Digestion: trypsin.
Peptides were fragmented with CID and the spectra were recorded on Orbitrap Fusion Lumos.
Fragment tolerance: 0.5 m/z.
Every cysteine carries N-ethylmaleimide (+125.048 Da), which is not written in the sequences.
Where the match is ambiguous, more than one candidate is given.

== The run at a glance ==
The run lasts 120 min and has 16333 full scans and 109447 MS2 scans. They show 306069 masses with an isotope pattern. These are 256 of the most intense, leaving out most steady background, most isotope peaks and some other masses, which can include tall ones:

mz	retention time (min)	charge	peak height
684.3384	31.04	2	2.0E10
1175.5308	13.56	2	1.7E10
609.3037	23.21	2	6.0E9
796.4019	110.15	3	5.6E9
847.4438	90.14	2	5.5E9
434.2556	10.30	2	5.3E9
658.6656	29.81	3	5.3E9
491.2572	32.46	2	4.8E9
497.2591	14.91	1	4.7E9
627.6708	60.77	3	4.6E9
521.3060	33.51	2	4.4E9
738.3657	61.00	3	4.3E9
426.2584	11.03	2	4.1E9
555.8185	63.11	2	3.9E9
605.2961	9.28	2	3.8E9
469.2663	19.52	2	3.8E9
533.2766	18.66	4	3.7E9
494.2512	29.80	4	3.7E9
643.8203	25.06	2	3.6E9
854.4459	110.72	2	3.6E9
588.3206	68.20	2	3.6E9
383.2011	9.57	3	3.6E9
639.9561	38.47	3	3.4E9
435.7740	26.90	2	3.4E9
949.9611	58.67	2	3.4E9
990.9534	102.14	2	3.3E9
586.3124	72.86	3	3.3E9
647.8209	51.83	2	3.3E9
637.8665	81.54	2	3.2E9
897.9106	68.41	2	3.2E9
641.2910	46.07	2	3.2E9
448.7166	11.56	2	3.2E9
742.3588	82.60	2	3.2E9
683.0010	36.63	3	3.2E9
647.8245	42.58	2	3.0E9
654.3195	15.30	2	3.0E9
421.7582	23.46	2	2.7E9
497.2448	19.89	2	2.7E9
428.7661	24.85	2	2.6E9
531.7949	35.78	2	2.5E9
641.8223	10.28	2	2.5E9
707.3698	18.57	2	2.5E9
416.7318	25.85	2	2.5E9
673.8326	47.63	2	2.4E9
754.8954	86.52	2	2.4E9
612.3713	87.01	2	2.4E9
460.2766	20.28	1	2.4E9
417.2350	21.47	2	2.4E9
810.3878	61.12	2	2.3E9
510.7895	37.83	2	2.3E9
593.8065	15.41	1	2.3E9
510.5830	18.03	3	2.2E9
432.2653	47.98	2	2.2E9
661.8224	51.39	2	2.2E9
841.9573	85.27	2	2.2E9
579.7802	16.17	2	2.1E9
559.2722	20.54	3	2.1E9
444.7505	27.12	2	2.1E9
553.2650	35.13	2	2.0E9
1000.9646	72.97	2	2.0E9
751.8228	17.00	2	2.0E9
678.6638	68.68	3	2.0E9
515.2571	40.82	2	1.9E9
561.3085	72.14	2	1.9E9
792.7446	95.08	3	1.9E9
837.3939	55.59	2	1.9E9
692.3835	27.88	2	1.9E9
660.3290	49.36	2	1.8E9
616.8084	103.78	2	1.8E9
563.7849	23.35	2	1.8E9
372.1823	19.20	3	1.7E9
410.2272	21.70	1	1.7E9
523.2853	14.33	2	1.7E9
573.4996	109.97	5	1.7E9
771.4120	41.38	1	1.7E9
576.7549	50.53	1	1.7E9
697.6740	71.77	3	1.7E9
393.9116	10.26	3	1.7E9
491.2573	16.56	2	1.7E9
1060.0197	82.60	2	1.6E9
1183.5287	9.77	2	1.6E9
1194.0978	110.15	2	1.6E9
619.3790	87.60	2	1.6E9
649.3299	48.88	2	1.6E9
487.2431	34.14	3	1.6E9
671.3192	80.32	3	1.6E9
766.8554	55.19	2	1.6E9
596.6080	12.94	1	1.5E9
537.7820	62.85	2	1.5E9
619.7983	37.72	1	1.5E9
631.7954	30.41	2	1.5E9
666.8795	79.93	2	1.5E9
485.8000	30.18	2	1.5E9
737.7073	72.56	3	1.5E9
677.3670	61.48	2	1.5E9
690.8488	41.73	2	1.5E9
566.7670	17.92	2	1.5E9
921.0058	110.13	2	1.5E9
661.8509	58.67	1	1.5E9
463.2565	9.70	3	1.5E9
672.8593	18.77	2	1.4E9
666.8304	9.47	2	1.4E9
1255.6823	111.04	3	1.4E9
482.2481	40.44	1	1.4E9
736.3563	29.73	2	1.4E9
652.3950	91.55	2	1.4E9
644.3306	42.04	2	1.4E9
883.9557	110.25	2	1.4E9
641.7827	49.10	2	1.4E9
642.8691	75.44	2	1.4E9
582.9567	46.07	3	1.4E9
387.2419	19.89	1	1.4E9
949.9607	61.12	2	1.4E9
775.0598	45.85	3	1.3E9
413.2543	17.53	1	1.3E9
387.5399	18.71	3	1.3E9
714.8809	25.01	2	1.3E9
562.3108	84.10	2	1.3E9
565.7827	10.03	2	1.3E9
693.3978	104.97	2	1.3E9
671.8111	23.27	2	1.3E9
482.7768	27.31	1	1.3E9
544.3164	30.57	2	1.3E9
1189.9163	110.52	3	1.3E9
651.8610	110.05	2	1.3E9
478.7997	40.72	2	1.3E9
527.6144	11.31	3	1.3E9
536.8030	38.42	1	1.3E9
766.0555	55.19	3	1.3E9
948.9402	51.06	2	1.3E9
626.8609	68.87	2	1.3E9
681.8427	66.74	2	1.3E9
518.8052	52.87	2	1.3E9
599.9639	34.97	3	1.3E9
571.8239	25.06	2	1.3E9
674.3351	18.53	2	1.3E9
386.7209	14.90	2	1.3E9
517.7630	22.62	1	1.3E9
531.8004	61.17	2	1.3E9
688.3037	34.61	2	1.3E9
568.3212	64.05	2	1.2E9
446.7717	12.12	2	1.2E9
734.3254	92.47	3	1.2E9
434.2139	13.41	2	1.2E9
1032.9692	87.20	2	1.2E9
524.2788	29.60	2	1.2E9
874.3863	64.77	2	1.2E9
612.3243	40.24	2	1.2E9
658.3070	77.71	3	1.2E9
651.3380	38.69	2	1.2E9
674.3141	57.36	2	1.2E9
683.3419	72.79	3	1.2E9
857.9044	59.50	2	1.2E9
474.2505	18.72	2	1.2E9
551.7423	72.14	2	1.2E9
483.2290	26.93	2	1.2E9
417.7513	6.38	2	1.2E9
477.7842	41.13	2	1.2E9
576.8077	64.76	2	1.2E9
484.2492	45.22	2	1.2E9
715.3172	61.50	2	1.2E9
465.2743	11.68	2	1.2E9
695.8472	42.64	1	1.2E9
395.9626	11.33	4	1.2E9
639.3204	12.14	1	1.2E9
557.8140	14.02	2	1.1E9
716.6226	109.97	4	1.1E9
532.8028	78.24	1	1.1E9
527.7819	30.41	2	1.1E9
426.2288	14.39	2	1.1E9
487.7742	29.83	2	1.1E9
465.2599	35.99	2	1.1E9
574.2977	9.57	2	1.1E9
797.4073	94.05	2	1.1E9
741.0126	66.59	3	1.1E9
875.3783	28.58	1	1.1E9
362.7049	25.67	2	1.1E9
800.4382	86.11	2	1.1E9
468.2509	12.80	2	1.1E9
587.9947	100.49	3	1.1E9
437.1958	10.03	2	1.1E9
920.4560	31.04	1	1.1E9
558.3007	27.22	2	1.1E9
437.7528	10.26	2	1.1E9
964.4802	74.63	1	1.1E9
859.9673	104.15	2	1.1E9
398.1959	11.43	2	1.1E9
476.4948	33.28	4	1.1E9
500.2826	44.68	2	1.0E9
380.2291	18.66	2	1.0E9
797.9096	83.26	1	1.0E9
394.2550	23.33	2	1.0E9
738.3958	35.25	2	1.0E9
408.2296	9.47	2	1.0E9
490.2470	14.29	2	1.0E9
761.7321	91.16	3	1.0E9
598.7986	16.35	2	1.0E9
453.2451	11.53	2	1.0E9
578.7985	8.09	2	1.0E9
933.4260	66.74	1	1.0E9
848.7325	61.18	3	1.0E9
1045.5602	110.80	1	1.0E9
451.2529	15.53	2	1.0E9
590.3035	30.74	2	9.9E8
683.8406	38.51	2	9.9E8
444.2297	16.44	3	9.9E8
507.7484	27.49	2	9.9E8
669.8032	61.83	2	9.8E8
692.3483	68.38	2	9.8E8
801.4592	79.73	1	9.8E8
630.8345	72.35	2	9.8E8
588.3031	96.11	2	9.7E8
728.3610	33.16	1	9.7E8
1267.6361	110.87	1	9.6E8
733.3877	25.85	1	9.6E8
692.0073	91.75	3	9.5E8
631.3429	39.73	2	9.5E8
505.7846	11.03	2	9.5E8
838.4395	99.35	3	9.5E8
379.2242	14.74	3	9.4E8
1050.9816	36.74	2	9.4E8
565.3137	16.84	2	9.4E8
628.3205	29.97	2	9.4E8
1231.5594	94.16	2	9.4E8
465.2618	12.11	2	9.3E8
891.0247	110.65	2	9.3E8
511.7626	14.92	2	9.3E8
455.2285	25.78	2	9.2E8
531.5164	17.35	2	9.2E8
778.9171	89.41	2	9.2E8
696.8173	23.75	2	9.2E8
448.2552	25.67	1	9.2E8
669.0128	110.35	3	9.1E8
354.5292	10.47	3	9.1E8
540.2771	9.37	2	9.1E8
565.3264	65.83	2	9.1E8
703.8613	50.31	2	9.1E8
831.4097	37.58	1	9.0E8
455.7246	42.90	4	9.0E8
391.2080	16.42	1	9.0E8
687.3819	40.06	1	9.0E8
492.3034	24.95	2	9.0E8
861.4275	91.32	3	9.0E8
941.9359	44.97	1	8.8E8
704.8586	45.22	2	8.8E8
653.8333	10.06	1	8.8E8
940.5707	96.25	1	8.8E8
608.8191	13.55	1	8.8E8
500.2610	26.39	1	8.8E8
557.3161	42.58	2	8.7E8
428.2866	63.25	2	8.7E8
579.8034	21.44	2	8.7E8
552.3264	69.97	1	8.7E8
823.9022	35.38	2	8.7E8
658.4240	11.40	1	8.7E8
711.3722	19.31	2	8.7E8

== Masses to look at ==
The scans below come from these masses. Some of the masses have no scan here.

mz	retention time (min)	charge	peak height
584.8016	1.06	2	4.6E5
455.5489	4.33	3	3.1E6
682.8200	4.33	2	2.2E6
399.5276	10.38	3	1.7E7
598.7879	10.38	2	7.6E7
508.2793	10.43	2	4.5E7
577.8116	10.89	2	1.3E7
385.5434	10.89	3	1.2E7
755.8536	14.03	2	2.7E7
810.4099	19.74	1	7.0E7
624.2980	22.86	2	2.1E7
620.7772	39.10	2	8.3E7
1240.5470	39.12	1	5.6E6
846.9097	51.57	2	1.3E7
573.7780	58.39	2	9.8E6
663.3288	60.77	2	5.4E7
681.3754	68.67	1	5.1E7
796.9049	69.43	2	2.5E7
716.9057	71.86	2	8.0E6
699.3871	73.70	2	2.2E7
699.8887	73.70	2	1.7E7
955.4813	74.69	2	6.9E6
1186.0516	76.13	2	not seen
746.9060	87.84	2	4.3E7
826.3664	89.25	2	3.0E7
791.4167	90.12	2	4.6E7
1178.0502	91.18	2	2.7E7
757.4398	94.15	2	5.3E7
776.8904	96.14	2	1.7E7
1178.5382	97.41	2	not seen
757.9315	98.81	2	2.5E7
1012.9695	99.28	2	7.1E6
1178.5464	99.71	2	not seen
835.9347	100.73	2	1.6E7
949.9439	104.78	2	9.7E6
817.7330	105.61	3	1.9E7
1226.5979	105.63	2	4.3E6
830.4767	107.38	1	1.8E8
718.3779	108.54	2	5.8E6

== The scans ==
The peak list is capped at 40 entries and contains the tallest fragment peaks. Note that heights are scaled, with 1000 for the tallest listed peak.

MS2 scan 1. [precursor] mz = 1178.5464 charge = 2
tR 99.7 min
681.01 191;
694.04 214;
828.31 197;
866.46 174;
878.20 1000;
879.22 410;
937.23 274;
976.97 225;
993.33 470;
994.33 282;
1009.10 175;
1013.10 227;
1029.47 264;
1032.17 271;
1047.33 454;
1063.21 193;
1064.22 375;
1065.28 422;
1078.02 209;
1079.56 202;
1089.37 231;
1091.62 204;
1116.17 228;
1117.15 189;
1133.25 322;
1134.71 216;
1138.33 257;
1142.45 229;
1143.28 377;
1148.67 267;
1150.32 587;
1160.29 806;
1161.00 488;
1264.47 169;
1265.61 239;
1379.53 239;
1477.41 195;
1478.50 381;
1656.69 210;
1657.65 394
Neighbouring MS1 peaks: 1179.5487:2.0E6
Proposed peptides: unassigned

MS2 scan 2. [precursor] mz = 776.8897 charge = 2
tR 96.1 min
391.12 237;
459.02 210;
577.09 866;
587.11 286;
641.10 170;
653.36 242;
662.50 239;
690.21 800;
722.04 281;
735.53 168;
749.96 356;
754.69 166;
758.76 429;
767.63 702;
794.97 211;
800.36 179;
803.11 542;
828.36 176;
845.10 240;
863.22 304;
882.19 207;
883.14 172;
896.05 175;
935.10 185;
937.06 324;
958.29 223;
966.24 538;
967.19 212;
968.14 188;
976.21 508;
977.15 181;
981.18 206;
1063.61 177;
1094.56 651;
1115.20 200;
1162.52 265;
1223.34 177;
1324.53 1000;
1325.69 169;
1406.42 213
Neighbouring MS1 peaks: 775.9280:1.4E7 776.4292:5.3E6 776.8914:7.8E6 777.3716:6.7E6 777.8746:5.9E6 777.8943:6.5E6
Proposed peptides: {"PMTEQYILGEMLK": 0.99}
Explained peaks: 391.12 = y3, 577.09 = y5, 690.21 = y6, 803.11 = y7, 966.24 = y8, 1094.56 = y9, 1223.34 = y10, 1324.53 = y11, 459.02 = b4, 587.11 = b5, 749.96 = b6, 863.22 = b7, 976.21 = b8, 1162.52 = b10, 1406.42 = b12, 845.10 = b7-H2O, 958.29 = b8-H2O, 767.63 = precursor-H2O 2+, 967.19 = y8 isotope, 977.15 = b8 isotope, 1325.69 = y11 isotope

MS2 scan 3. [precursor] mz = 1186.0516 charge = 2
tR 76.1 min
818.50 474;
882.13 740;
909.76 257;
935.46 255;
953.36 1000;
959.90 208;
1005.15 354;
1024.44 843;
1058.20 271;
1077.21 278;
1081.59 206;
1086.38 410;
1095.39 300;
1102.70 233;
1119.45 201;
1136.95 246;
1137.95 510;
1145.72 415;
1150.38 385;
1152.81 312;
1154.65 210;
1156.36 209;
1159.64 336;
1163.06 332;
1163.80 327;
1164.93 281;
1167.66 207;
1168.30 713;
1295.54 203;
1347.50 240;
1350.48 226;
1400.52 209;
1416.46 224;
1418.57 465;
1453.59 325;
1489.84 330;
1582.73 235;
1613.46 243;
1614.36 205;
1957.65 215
Proposed peptides: {"AFVEVNEEGTEAAAATAGM[+15.9949]MTVR": 0.50, "AFVEVNEEGTEAAAATAGMM[+15.9949]TVR": 0.40}
These differ only in where the modification sits.
Explained peaks for the leading candidate: 953.36 = y9, 1024.44 = y10, 1095.39 = y11, 1295.54 = y13, 1453.59 = y15, 1582.73 = y16, 1077.21 = y21 2+, 1150.38 = y22 2+, 1347.50 = b13, 1418.57 = b14, 935.46 = y9-H2O, 1400.52 = b14-H2O

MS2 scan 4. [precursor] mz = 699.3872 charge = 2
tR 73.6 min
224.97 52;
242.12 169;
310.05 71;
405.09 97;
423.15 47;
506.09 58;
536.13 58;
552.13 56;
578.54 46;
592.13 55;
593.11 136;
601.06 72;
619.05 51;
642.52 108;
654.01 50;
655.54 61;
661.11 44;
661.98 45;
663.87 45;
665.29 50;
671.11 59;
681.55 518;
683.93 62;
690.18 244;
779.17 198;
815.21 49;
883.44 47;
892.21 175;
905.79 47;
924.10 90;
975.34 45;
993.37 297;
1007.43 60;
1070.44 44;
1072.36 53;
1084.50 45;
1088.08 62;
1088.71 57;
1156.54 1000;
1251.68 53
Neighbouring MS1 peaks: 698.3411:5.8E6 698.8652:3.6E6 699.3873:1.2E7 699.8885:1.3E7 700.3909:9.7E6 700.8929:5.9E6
Proposed peptides: {"LQYTINEIIYK": 0.99}
Explained peaks: 310.05 = y2, 423.15 = y3, 536.13 = y4, 665.29 = y5, 779.17 = y6, 892.21 = y7, 993.37 = y8, 1156.54 = y9, 642.52 = y10 2+, 242.12 = b2, 405.09 = b3, 506.09 = b4, 619.05 = b5, 1088.71 = b9, 1251.68 = b10, 224.97 = b2-NH3, 1070.44 = b9-H2O, 690.18 = precursor-H2O 2+

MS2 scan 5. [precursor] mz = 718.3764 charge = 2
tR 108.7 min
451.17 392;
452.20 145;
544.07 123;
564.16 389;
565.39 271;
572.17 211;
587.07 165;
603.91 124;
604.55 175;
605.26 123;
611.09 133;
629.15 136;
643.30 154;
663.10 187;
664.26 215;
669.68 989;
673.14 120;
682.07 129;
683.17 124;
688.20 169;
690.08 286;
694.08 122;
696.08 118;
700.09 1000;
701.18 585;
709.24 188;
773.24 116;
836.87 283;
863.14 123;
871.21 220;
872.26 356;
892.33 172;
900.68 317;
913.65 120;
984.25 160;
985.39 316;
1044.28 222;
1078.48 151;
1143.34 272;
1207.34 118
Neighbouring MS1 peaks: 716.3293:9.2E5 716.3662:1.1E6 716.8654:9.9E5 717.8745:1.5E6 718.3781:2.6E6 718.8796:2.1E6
Proposed peptides: {"DLEDADLVIYLR at M+1": 0.30}
Explained peaks: 451.17 = y3, 564.16 = y4, 663.10 = y5, 603.91 = y10 2+, 544.07 = b5, 871.21 = b8, 984.25 = b9, 452.20 = y3 isotope

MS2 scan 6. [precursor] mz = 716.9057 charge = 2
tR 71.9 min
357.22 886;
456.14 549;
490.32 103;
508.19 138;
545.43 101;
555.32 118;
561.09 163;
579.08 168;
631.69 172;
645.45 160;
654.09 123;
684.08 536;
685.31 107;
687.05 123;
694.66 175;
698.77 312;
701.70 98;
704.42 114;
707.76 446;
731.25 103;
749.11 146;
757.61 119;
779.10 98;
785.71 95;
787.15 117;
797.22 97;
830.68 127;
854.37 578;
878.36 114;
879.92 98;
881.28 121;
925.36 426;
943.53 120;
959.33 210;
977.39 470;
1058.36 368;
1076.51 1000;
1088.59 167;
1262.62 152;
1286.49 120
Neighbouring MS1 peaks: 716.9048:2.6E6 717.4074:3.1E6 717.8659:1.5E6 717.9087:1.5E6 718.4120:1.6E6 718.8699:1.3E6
Proposed peptides: {"VASSYAGIEVVPLK": 0.99}
Explained peaks: 357.22 = y3, 456.14 = y4, 555.32 = y5, 684.08 = y6, 797.22 = y7, 854.37 = y8, 925.36 = y9, 1088.59 = y10, 1262.62 = y12, 631.69 = y12 2+, 508.19 = b5, 579.08 = b6, 749.11 = b8, 878.36 = b9, 977.39 = b10, 1076.51 = b11, 1286.49 = b13, 561.09 = b6-H2O, 731.25 = b8-H2O, 959.33 = b10-H2O, 1058.36 = b11-H2O, 707.76 = precursor-H2O 2+

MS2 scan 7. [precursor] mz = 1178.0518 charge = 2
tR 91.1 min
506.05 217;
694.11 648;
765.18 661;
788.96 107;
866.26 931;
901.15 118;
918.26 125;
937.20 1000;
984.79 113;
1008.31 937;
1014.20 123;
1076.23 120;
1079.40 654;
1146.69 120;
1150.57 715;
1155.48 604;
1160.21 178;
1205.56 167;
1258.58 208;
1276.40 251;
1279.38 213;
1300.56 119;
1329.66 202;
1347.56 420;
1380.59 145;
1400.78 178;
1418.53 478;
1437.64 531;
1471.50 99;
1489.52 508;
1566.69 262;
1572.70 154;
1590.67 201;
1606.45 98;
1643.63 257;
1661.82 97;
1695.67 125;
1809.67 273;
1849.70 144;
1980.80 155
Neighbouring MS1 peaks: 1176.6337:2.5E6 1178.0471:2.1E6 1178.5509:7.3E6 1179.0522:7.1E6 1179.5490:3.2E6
Proposed peptides: {"AFVEVNEEGTEAAAATAGMMTVR": 0.99}
Explained peaks: 506.05 = y4, 694.11 = y6, 765.18 = y7, 866.26 = y8, 937.20 = y9, 1008.31 = y10, 1079.40 = y11, 1150.57 = y12, 1279.38 = y13, 1380.59 = y14, 1437.64 = y15, 1566.69 = y16, 1695.67 = y17, 1809.67 = y18, 788.96 = b7, 918.26 = b8, 1076.23 = b10, 1205.56 = b11, 1276.40 = b12, 1347.56 = b13, 1418.53 = b14, 1489.52 = b15, 1590.67 = b16, 1661.82 = b17, 1849.70 = b19, 1980.80 = b20, 901.15 = b8-NH3, 1258.58 = b12-H2O, 1471.50 = b15-H2O, 1572.70 = b16-H2O, 1643.63 = b17-H2O

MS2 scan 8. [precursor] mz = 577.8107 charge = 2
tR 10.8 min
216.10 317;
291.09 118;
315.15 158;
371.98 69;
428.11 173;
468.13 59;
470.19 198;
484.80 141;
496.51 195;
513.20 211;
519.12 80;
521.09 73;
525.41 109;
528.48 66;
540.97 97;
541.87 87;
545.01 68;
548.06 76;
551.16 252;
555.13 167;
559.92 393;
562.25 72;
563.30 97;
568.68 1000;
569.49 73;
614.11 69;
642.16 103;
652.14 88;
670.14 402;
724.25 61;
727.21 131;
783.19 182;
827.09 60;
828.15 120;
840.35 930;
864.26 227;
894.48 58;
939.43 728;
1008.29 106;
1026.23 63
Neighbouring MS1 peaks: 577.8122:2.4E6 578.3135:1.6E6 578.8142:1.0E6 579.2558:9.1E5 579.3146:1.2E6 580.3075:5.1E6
Proposed peptides: {"SQVGIEIHSGK": 0.99}
Explained peaks: 291.09 = y3, 428.11 = y4, 540.97 = y5, 670.14 = y6, 783.19 = y7, 840.35 = y8, 939.43 = y9, 470.19 = y9 2+, 216.10 = b2, 315.15 = b3, 371.98 = b4, 614.11 = b6, 727.21 = b7, 864.26 = b8, 1008.29 = b10, 652.14 = y6-H2O, 468.13 = b5-NH3, 568.68 = precursor-H2O 2+

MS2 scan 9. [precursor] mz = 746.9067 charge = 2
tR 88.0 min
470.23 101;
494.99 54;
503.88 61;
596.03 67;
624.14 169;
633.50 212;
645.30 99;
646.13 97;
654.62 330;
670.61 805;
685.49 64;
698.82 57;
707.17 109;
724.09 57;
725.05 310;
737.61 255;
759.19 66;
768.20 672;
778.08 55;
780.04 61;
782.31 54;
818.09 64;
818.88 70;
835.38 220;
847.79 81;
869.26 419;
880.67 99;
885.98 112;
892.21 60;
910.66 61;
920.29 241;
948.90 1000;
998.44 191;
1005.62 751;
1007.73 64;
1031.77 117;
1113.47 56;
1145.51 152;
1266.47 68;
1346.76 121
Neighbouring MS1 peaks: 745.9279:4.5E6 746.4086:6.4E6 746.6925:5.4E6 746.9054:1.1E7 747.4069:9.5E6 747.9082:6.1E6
Proposed peptides: {"AIYFETPSNPLLK": 0.98}
Explained peaks: 470.23 = y4, 768.20 = y7, 869.26 = y8, 998.44 = y9, 1145.51 = y10, 654.62 = y11 2+, 494.99 = b4, 624.14 = b5, 725.05 = b6, 1346.76 = b12, 707.17 = b6-H2O, 596.03 = a5, 737.61 = precursor-H2O 2+

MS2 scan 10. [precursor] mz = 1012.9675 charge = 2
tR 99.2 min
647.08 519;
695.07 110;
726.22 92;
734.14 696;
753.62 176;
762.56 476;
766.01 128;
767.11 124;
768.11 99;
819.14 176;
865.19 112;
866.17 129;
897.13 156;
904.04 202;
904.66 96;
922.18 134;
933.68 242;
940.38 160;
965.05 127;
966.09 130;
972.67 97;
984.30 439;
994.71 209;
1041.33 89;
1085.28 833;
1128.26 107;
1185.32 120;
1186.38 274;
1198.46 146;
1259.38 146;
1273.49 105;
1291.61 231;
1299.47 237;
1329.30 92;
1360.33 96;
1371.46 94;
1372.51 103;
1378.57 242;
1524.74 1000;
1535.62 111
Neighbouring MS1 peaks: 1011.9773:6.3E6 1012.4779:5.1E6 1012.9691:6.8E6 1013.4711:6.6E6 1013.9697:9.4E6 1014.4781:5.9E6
Proposed peptides: {"EEELPQTLTSYSPCFR": 0.99}
Explained peaks: 647.08 = y4, 734.14 = y5, 897.13 = y6, 984.30 = y7, 1085.28 = y8, 1198.46 = y9, 1299.47 = y10, 1524.74 = y12, 762.56 = y12 2+, 726.22 = b6, 940.38 = b8, 1041.33 = b9, 1128.26 = b10, 1291.61 = b11, 1378.57 = b12, 1273.49 = b11-H2O

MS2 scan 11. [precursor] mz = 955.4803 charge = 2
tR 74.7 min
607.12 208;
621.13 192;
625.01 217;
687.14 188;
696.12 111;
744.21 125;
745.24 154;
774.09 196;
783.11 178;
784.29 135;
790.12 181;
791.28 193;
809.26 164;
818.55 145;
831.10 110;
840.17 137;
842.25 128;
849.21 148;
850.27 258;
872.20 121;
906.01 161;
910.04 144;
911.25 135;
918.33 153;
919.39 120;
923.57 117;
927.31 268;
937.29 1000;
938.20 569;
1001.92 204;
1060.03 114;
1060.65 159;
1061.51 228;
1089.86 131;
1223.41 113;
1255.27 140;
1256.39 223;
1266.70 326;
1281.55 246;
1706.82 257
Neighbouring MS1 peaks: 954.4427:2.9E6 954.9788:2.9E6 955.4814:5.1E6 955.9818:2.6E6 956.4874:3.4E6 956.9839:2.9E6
Proposed peptides: {"GDILTEGYSTQGGELALGK at M+1": 0.85}
Explained peaks: 687.14 = y7, 744.21 = y8, 872.20 = y9, 1060.65 = y11, 1223.41 = y12, 849.21 = b8, 831.10 = b8-H2O, 918.33 = b9-H2O

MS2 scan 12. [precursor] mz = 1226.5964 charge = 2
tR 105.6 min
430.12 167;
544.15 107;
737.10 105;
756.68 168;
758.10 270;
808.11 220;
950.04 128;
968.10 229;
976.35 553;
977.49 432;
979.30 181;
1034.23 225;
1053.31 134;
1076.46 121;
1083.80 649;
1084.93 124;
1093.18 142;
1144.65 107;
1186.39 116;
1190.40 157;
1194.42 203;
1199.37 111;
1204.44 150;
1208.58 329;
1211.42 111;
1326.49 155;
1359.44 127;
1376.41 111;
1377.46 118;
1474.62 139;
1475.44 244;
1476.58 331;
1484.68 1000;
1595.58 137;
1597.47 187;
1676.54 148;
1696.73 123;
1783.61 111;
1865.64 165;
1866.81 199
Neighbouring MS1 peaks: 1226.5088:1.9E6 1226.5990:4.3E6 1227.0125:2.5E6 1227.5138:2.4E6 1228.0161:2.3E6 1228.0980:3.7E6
Proposed peptides: {"WVHYGLTSTDVVDTAYGYLYK at M+1": 0.55}
Explained peaks: 1093.18 = y9, 1083.80 = y19 2+, 737.10 = b13 2+, 1865.64 = y17 or b17

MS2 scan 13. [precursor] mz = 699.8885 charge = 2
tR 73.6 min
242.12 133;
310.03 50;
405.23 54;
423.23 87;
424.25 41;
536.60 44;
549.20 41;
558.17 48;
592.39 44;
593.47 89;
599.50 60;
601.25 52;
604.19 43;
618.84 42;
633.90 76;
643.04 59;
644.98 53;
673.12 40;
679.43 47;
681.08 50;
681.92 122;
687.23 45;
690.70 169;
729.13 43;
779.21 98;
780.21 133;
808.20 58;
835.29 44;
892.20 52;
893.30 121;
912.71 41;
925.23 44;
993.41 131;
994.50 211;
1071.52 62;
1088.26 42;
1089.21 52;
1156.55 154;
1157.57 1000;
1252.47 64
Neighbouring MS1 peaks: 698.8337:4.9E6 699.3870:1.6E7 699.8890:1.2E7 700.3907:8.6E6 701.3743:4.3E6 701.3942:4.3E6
Proposed peptides: {"LQYTINEIIYK at M+1": 0.99}
Explained peaks: 310.03 = y2, 423.23 = y3, 779.21 = y6, 993.41 = y8, 1156.55 = y9, 643.04 = y10 2+, 242.12 = b2, 601.25 = b5-H2O, 1071.52 = b9-NH3

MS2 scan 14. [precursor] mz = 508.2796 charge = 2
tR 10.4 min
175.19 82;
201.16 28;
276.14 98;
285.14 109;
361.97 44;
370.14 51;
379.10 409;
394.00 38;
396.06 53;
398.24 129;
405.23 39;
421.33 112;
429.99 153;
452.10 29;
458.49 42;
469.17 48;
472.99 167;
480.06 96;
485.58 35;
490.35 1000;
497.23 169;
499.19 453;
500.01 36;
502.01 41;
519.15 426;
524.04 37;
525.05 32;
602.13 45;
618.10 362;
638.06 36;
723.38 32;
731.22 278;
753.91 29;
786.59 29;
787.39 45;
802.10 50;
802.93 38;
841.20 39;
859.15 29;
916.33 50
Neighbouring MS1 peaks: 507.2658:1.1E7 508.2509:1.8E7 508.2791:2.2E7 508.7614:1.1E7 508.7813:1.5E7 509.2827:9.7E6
Proposed peptides: {"VGQLVNETR": 0.99}
Explained peaks: 175.19 = y1, 276.14 = y2, 405.23 = y3, 519.15 = y4, 618.10 = y5, 731.22 = y6, 429.99 = y7 2+, 916.33 = y8, 285.14 = b3, 398.24 = b4, 497.23 = b5, 421.33 = y7-H2O 2+, 480.06 = b5-NH3, 723.38 = b7-NH3, 370.14 = a4, 469.17 = a5, 499.19 = precursor-H2O 2+

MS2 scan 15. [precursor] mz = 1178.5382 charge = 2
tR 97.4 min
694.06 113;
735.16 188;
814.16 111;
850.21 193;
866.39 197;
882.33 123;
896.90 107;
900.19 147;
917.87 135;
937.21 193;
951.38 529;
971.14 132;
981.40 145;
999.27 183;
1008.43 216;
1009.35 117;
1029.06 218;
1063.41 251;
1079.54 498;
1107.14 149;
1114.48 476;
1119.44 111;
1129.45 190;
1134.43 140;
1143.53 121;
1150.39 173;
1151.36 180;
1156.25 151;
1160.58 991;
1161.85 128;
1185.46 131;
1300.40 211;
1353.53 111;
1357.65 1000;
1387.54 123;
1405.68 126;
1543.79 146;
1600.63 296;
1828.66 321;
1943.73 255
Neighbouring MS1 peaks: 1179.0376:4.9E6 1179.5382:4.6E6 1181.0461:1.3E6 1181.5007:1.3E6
Against scan 7, the neutral mass is about 0.97 Da heavier. The peaks in common include scan 7's y6, y8, y9, y10, y11 and y12.
Proposed peptides: {"AFVEVN[+0.9840]EEGTEAAAATAGMMTVR": 0.65}
Explained peaks: 694.06 = y6, 866.39 = y8, 937.21 = y9, 1008.43 = y10, 1079.54 = y11, 1150.39 = y12, 896.90 = y18-H2O 2+, 1009.35 = y10 isotope

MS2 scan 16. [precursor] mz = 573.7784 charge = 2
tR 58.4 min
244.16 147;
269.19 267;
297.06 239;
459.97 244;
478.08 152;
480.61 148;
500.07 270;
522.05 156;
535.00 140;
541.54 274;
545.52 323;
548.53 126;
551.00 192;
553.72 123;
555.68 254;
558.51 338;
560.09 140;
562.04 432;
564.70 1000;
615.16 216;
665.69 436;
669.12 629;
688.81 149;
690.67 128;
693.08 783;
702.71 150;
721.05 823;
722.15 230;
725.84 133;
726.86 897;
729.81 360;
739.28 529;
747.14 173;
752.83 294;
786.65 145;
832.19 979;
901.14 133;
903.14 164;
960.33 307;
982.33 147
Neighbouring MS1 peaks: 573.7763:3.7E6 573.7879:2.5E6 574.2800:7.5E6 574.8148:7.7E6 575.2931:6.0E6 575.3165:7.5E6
Proposed peptides: {"ADGAYFEFVK": 0.75}
Explained peaks: 522.05 = y4, 669.12 = y5, 832.19 = y6, 903.14 = y7, 960.33 = y8, 480.61 = y8 2+, 478.08 = b5, 901.14 = b8, 297.06 = b4-H2O, 459.97 = b5-H2O, 982.33 = b9-H2O, 564.70 = precursor-H2O 2+

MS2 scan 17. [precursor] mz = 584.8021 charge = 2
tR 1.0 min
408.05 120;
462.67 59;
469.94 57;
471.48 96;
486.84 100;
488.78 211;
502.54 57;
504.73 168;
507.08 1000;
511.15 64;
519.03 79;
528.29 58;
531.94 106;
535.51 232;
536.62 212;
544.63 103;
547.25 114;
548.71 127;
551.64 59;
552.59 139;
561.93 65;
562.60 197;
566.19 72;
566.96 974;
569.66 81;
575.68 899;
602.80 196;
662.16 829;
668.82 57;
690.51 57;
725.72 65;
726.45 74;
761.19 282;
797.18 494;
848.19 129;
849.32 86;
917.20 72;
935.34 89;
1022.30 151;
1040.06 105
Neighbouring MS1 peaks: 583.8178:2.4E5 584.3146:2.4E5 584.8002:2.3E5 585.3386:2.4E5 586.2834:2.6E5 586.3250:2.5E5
Proposed peptides: {"YRNIDVSSSK": 0.99}
Explained peaks: 408.05 = y4, 507.08 = y5, 849.32 = y8, 547.25 = b4, 662.16 = b5, 761.19 = b6, 848.19 = b7, 935.34 = b8, 1022.30 = b9, 917.20 = b8-H2O, 519.03 = a4, 575.68 = precursor-H2O 2+

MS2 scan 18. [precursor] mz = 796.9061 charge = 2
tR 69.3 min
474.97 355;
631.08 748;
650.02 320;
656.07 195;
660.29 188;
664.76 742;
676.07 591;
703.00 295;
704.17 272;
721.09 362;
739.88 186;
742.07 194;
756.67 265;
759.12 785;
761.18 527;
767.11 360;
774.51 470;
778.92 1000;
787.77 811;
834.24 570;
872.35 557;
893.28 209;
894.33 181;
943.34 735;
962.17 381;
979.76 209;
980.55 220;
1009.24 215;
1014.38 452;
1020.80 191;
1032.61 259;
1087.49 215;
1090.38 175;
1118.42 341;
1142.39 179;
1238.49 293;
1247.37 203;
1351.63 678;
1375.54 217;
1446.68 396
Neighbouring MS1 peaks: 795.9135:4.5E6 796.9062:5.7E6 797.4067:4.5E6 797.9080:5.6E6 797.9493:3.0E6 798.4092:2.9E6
Proposed peptides: {"TYWQAAIQGVEQAK": 0.99}
Explained peaks: 474.97 = y4, 631.08 = y6, 759.12 = y7, 872.35 = y8, 943.34 = y9, 1014.38 = y10, 1142.39 = y11, 664.76 = y12 2+, 650.02 = b5, 721.09 = b6, 834.24 = b7, 962.17 = b8, 1118.42 = b10, 1247.37 = b11, 1375.54 = b12, 1446.68 = b13, 742.07 = y7-NH3, 703.00 = b6-H2O, 1090.38 = a10, 787.77 = precursor-H2O 2+

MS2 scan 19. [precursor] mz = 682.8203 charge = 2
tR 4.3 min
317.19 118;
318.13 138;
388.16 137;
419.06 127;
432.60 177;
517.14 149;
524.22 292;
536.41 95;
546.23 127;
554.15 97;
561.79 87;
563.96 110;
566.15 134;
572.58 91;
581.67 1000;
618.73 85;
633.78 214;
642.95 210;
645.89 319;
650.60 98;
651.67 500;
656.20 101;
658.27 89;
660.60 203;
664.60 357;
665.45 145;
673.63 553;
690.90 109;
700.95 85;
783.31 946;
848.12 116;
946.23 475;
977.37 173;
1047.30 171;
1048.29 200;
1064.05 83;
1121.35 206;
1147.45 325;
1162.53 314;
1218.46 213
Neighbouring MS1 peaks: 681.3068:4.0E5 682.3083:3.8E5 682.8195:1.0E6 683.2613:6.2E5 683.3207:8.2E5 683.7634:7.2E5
Proposed peptides: {"TTDTYHEEAVAK": 0.99}
Explained peaks: 317.19 = y3, 388.16 = y4, 517.14 = y5, 783.31 = y7, 946.23 = y8, 1047.30 = y9, 524.22 = y9 2+, 1162.53 = y10, 581.67 = y10 2+, 318.13 = b3, 419.06 = b4, 848.12 = b7, 977.37 = b8, 1048.29 = b9, 1147.45 = b10, 1218.46 = b11, 563.96 = b5-H2O, 554.15 = a5, 673.63 = precursor-H2O 2+

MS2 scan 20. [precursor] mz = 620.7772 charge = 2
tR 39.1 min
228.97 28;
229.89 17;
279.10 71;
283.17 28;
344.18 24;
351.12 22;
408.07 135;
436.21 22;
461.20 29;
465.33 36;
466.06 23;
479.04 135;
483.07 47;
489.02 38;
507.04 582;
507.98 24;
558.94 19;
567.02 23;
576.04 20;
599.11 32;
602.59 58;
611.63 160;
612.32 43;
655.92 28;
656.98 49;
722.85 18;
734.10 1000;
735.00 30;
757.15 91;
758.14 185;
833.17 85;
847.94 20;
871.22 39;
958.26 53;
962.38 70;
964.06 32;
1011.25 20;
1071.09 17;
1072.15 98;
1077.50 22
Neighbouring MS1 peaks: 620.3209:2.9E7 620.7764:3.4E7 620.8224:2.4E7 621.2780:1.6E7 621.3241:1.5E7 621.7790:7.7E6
Proposed peptides: {"YDEVPEDAFR": 0.99}
Explained peaks: 734.10 = y6, 833.17 = y7, 962.38 = y8, 1077.50 = y9, 279.10 = b2, 408.07 = b3, 507.04 = b4, 489.02 = b4-H2O, 479.04 = a4, 611.63 = precursor-H2O 2+, 735.00 = y6 isotope

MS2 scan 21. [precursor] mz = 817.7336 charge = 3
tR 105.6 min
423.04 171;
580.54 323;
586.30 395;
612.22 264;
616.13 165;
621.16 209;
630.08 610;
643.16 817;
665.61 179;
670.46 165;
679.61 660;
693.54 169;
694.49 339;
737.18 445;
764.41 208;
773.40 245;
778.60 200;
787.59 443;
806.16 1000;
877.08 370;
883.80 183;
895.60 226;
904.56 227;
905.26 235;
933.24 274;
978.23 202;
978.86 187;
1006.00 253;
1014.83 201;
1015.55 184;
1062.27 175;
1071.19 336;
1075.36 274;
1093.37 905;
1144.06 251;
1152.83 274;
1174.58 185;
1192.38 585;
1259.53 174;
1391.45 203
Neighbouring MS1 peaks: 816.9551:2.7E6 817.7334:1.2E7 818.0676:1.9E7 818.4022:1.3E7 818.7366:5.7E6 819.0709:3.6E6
Proposed peptides: {"WVHYGLTSTDVVDTAYGYLYK": 0.99}
Explained peaks: 586.30 = y4, 806.16 = y6, 877.08 = y7, 978.23 = y8, 1093.37 = y9, 1192.38 = y10, 580.54 = b10 2+, 1259.53 = b11, 630.08 = b11 2+, 679.61 = b12 2+, 737.18 = b13 2+, 787.59 = b14 2+, 1071.19 = b19 2+, 1152.83 = b20 2+, 1075.36 = y9-H2O, 621.16 = b11-H2O 2+, 1062.27 = b19-H2O 2+, 1144.06 = b20-H2O 2+, 423.04 = y3 or b3, 643.16 = y5 or b5, 904.56 = y16 2+ or b16 2+, 933.24 = y17 2+ or b17 2+, 1006.00 = b18-H2O 2+ or y18-H2O 2+, 1014.83 = b18 2+ or y18 2+

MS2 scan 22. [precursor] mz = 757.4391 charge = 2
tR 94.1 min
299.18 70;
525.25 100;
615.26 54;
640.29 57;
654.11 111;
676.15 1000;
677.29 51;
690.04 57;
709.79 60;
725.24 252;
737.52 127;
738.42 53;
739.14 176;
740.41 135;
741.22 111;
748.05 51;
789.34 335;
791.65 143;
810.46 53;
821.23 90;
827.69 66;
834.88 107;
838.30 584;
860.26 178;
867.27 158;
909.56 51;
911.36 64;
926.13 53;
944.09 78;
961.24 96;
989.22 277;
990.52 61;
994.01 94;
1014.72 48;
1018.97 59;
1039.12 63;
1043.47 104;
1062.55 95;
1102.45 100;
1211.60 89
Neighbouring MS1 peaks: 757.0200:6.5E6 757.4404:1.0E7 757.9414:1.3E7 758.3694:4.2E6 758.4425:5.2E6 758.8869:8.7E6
Proposed peptides: {"AQVLIEALPYIQR": 0.99}
Explained peaks: 676.15 = y5, 789.34 = y6, 860.26 = y7, 989.22 = y8, 1102.45 = y9, 299.18 = b3, 525.25 = b5, 654.11 = b6, 725.24 = b7, 838.30 = b8, 1211.60 = b11, 821.23 = b8-NH3, 810.46 = a8, 677.29 = y5 isotope

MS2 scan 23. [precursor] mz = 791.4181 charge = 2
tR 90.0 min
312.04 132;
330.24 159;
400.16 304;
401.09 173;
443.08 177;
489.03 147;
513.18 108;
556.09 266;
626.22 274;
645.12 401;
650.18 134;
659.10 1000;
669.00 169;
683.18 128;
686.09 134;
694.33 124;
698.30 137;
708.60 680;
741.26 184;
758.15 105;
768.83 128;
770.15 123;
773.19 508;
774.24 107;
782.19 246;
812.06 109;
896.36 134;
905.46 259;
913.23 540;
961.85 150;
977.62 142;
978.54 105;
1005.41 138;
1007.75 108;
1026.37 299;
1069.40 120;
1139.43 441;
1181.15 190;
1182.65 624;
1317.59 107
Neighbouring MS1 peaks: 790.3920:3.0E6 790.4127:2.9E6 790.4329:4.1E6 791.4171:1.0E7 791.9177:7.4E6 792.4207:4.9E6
Proposed peptides: {"DTLILITADHSHVF": 0.99}
Explained peaks: 489.03 = y4, 626.22 = y5, 741.26 = y6, 812.06 = y7, 913.23 = y8, 1026.37 = y9, 1139.43 = y10, 683.18 = y12 2+, 330.24 = b3, 443.08 = b4, 556.09 = b5, 770.15 = b7, 1317.59 = b12, 659.10 = b12 2+, 708.60 = b13 2+, 312.04 = b3-H2O, 782.19 = precursor-H2O 2+

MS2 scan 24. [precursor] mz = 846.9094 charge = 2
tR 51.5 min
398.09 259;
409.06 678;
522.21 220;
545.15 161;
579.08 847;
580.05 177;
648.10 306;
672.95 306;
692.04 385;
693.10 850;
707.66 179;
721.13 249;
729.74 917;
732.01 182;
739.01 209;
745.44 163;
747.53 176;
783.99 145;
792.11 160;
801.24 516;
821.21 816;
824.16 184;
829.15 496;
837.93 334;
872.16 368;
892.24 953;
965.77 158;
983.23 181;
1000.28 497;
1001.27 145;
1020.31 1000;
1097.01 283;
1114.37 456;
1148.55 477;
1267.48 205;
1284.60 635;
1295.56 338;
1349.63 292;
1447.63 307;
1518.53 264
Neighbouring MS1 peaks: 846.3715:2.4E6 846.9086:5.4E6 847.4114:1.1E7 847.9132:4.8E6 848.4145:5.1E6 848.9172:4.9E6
Proposed peptides: {"AYYFQQAQNGLYAR": 0.99}
Explained peaks: 409.06 = y3, 522.21 = y4, 579.08 = y5, 693.10 = y6, 821.21 = y7, 892.24 = y8, 1020.31 = y9, 1148.55 = y10, 1295.56 = y11, 648.10 = y11 2+, 729.74 = y12 2+, 398.09 = b3, 545.15 = b4, 672.95 = b5, 801.24 = b6, 872.16 = b7, 1000.28 = b8, 1114.37 = b9, 1284.60 = b11, 1447.63 = b12, 1518.53 = b13, 783.99 = b6-NH3, 983.23 = b8-NH3, 1267.48 = b11-NH3, 837.93 = precursor-H2O 2+, 580.05 = y5 isotope, 1001.27 = b8 isotope

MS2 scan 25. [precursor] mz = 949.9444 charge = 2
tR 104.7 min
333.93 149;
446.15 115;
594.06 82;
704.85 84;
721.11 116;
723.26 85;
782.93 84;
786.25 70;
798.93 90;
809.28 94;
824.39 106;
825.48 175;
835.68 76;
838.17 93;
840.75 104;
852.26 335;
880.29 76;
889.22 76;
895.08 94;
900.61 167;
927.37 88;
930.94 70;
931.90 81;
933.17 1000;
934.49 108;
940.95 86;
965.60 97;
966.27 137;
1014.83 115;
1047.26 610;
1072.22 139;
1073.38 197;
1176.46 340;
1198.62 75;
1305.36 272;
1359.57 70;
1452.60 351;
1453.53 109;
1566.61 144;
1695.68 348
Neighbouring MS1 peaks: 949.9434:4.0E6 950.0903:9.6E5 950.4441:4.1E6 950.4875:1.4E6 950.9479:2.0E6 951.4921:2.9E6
Proposed peptides: {"AFDIFEENPDFQLEGK": 0.99}
Explained peaks: 446.15 = y4, 721.11 = y6, 933.17 = y8, 1047.26 = y9, 1176.46 = y10, 1305.36 = y11, 1452.60 = y12, 840.75 = y14 2+, 333.93 = b3, 594.06 = b5, 723.26 = b6, 852.26 = b7, 966.27 = b8, 1453.53 = b12, 1566.61 = b13, 1695.68 = b14, 824.39 = a7, 940.95 = precursor-H2O 2+

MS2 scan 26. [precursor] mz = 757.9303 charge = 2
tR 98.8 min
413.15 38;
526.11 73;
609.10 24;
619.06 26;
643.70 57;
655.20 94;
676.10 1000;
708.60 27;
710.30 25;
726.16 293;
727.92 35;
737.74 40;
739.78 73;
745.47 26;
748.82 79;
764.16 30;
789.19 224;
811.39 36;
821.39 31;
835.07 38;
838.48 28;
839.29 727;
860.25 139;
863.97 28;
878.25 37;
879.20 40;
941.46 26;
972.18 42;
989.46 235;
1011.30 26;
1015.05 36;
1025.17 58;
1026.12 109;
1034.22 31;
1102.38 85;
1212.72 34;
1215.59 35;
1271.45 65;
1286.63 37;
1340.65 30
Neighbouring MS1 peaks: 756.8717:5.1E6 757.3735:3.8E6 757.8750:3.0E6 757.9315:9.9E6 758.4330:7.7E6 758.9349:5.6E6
Compared with scan 22, the neutral mass is about 0.98 Da heavier. Recurring here: that scan's y5, y6, y7, y8 and y9.
Proposed peptides: {"AQ[+0.9840]VLIEALPYIQR": 0.95}
Explained peaks: 676.10 = y5, 789.19 = y6, 860.25 = y7, 989.46 = y8, 1102.38 = y9, 1215.59 = y10, 413.15 = b4, 526.11 = b5, 655.20 = b6, 726.16 = b7, 839.29 = b8, 1340.65 = b12, 821.39 = b8-H2O, 811.39 = a8, 748.82 = precursor-H2O 2+

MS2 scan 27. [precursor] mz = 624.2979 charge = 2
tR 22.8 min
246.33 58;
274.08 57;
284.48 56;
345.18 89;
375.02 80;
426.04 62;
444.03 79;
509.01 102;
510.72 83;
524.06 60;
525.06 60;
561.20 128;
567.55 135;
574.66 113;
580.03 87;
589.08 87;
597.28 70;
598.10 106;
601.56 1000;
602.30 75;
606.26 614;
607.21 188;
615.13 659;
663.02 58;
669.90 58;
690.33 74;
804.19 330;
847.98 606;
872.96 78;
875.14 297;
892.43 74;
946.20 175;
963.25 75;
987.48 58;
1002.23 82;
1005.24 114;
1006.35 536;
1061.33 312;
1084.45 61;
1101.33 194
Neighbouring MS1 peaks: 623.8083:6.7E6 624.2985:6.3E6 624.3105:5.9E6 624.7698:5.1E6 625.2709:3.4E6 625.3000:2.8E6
Proposed peptides: {"VSDAANEWEVK": 0.99}
Explained peaks: 375.02 = y3, 561.20 = y4, 804.19 = y6, 875.14 = y7, 946.20 = y8, 1061.33 = y9, 574.66 = y10 2+, 444.03 = b5, 1002.23 = b9, 1101.33 = b10, 426.04 = b5-H2O, 274.08 = a3, 615.13 = precursor-H2O 2+

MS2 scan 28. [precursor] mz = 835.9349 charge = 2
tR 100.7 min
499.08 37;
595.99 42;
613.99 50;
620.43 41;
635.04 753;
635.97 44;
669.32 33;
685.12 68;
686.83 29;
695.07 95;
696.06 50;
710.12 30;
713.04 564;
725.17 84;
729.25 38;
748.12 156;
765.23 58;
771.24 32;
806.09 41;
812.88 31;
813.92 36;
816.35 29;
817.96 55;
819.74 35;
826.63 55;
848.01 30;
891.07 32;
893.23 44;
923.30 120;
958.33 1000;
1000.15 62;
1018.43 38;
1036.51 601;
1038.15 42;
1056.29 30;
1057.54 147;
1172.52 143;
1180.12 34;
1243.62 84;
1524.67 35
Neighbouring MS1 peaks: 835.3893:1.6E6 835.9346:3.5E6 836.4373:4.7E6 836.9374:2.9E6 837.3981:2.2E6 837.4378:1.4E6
Proposed peptides: {"GLEQADVPLLPFDEK": 0.99}
Explained peaks: 635.04 = y5, 748.12 = y6, 958.33 = y8, 1057.54 = y9, 1172.52 = y10, 1243.62 = y11, 499.08 = b5, 613.99 = b6, 713.04 = b7, 923.30 = b9, 1036.51 = b10, 1524.67 = b14, 595.99 = b6-H2O, 695.07 = b7-H2O, 1018.43 = b10-H2O, 685.12 = a7, 635.97 = y5 isotope

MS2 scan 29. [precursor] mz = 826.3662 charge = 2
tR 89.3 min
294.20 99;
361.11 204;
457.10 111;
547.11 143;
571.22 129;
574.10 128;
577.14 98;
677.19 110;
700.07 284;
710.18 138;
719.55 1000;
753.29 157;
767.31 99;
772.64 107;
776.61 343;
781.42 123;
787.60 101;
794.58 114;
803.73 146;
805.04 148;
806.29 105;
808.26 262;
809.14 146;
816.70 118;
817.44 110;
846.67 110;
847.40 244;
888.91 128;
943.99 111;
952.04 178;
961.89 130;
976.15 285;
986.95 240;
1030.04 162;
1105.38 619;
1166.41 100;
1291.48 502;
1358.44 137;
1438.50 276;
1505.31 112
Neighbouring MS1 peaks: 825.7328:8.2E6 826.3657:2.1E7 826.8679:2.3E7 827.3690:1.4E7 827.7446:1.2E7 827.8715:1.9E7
Proposed peptides: {"VNFGEEEFENYFK": 0.99}
Explained peaks: 294.20 = y2, 457.10 = y3, 571.22 = y4, 847.40 = y6, 1105.38 = y8, 1291.48 = y10, 1438.50 = y11, 719.55 = y11 2+, 776.61 = y12 2+, 361.11 = b3, 547.11 = b5, 1358.44 = b11, 817.44 = precursor-H2O 2+

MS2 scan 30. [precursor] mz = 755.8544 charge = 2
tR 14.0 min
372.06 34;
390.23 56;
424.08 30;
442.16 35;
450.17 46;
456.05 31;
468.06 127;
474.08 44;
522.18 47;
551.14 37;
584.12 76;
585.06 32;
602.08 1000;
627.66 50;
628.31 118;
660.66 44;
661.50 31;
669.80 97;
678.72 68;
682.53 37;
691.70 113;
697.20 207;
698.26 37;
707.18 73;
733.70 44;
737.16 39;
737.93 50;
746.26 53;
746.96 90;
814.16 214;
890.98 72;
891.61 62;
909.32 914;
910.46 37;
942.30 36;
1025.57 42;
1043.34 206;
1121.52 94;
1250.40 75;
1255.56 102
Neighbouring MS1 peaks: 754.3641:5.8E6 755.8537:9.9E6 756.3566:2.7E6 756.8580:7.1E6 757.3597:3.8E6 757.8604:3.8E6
Proposed peptides: {"PGTPDTKPDPDENK": 0.99}
Explained peaks: 602.08 = y5, 814.16 = y7, 942.30 = y8, 1043.34 = y9, 522.18 = y9 2+, 1255.56 = y11, 628.31 = y11 2+, 678.72 = y12 2+, 707.18 = y13 2+, 468.06 = b5, 697.20 = b7, 909.32 = b9, 1121.52 = b11, 1250.40 = b12, 372.06 = y3-H2O, 584.12 = y5-H2O, 669.80 = y12-H2O 2+, 450.17 = b5-H2O, 551.14 = b6-H2O, 746.96 = precursor-H2O 2+, 698.26 = b7 isotope, 910.46 = b9 isotope

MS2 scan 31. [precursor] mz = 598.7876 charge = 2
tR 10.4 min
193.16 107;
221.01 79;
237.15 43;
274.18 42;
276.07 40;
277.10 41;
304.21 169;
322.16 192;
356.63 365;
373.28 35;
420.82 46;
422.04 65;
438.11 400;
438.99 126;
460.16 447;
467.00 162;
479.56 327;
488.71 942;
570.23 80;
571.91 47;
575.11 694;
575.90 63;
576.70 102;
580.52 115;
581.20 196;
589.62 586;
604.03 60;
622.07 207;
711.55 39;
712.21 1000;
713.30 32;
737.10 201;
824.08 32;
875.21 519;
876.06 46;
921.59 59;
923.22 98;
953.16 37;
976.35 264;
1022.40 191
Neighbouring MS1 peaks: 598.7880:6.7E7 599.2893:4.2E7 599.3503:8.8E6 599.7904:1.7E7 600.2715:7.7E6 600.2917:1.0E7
Proposed peptides: {"GYTYHDSVVR": 0.99}
Explained peaks: 274.18 = y2, 373.28 = y3, 460.16 = y4, 575.11 = y5, 712.21 = y6, 356.63 = y6 2+, 875.21 = y7, 438.11 = y7 2+, 976.35 = y8, 488.71 = y8 2+, 570.23 = y9 2+, 221.01 = b2, 322.16 = b3, 622.07 = b5, 737.10 = b6, 824.08 = b7, 923.22 = b8, 1022.40 = b9, 479.56 = y8-H2O 2+, 467.00 = b4-H2O, 604.03 = b5-H2O, 589.62 = precursor-H2O 2+, 713.30 = y6 isotope, 876.06 = y7 isotope

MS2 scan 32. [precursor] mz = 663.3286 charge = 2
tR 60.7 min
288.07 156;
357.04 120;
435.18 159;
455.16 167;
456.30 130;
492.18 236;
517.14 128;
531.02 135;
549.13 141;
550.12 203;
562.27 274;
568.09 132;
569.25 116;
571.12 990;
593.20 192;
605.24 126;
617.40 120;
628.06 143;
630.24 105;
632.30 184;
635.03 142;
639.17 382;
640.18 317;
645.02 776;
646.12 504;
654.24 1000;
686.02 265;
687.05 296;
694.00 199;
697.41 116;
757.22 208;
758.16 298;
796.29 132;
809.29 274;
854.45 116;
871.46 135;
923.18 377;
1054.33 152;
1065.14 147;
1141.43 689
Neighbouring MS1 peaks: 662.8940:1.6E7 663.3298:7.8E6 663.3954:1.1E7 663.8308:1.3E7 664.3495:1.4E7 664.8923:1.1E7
Proposed peptides: {"AISMNDTTGFLR": 0.99}
Explained peaks: 288.07 = y2, 435.18 = y3, 492.18 = y4, 593.20 = y5, 809.29 = y7, 923.18 = y8, 1054.33 = y9, 1141.43 = y10, 571.12 = y10 2+, 517.14 = b5, 562.27 = y10-H2O 2+, 654.24 = precursor-H2O 2+

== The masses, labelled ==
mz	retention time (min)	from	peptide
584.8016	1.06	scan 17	YRNIDVSSSK
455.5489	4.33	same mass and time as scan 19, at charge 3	TTDTYHEEAVAK
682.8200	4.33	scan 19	TTDTYHEEAVAK
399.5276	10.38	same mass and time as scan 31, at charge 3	GYTYHDSVVR
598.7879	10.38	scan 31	GYTYHDSVVR
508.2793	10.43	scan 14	VGQLVNETR
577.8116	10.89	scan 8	SQVGIEIHSGK
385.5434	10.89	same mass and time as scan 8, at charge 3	SQVGIEIHSGK
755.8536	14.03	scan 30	PGTPDTKPDPDENK
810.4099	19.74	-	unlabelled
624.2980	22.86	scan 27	VSDAANEWEVK
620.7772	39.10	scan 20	YDEVPEDAFR
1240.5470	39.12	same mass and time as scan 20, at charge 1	YDEVPEDAFR
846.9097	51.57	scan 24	AYYFQQAQNGLYAR
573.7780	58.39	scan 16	ADGAYFEFVK (uncertain)
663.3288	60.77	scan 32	AISMNDTTGFLR
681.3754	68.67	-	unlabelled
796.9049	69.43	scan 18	TYWQAAIQGVEQAK
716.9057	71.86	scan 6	VASSYAGIEVVPLK
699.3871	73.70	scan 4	LQYTINEIIYK
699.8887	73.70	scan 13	LQYTINEIIYK at M+1
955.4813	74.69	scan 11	GDILTEGYSTQGGELALGK at M+1
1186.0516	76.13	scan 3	AFVEVNEEGTEAAAATAGM[+15.9949]MTVR (site uncertain)
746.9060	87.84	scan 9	AIYFETPSNPLLK
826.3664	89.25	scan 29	VNFGEEEFENYFK
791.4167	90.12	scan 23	DTLILITADHSHVF
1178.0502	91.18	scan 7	AFVEVNEEGTEAAAATAGMMTVR
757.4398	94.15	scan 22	AQVLIEALPYIQR
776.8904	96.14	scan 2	PMTEQYILGEMLK
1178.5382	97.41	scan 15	AFVEVN[+0.9840]EEGTEAAAATAGMMTVR (uncertain)
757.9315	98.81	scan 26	AQ[+0.9840]VLIEALPYIQR
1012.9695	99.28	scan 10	EEELPQTLTSYSPCFR
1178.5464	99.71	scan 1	unlabelled
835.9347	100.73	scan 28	GLEQADVPLLPFDEK
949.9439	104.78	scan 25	AFDIFEENPDFQLEGK
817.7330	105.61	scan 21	WVHYGLTSTDVVDTAYGYLYK
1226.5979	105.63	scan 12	WVHYGLTSTDVVDTAYGYLYK at M+1 (uncertain)
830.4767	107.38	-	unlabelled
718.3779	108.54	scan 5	DLEDADLVIYLR at M+1 (only a guess)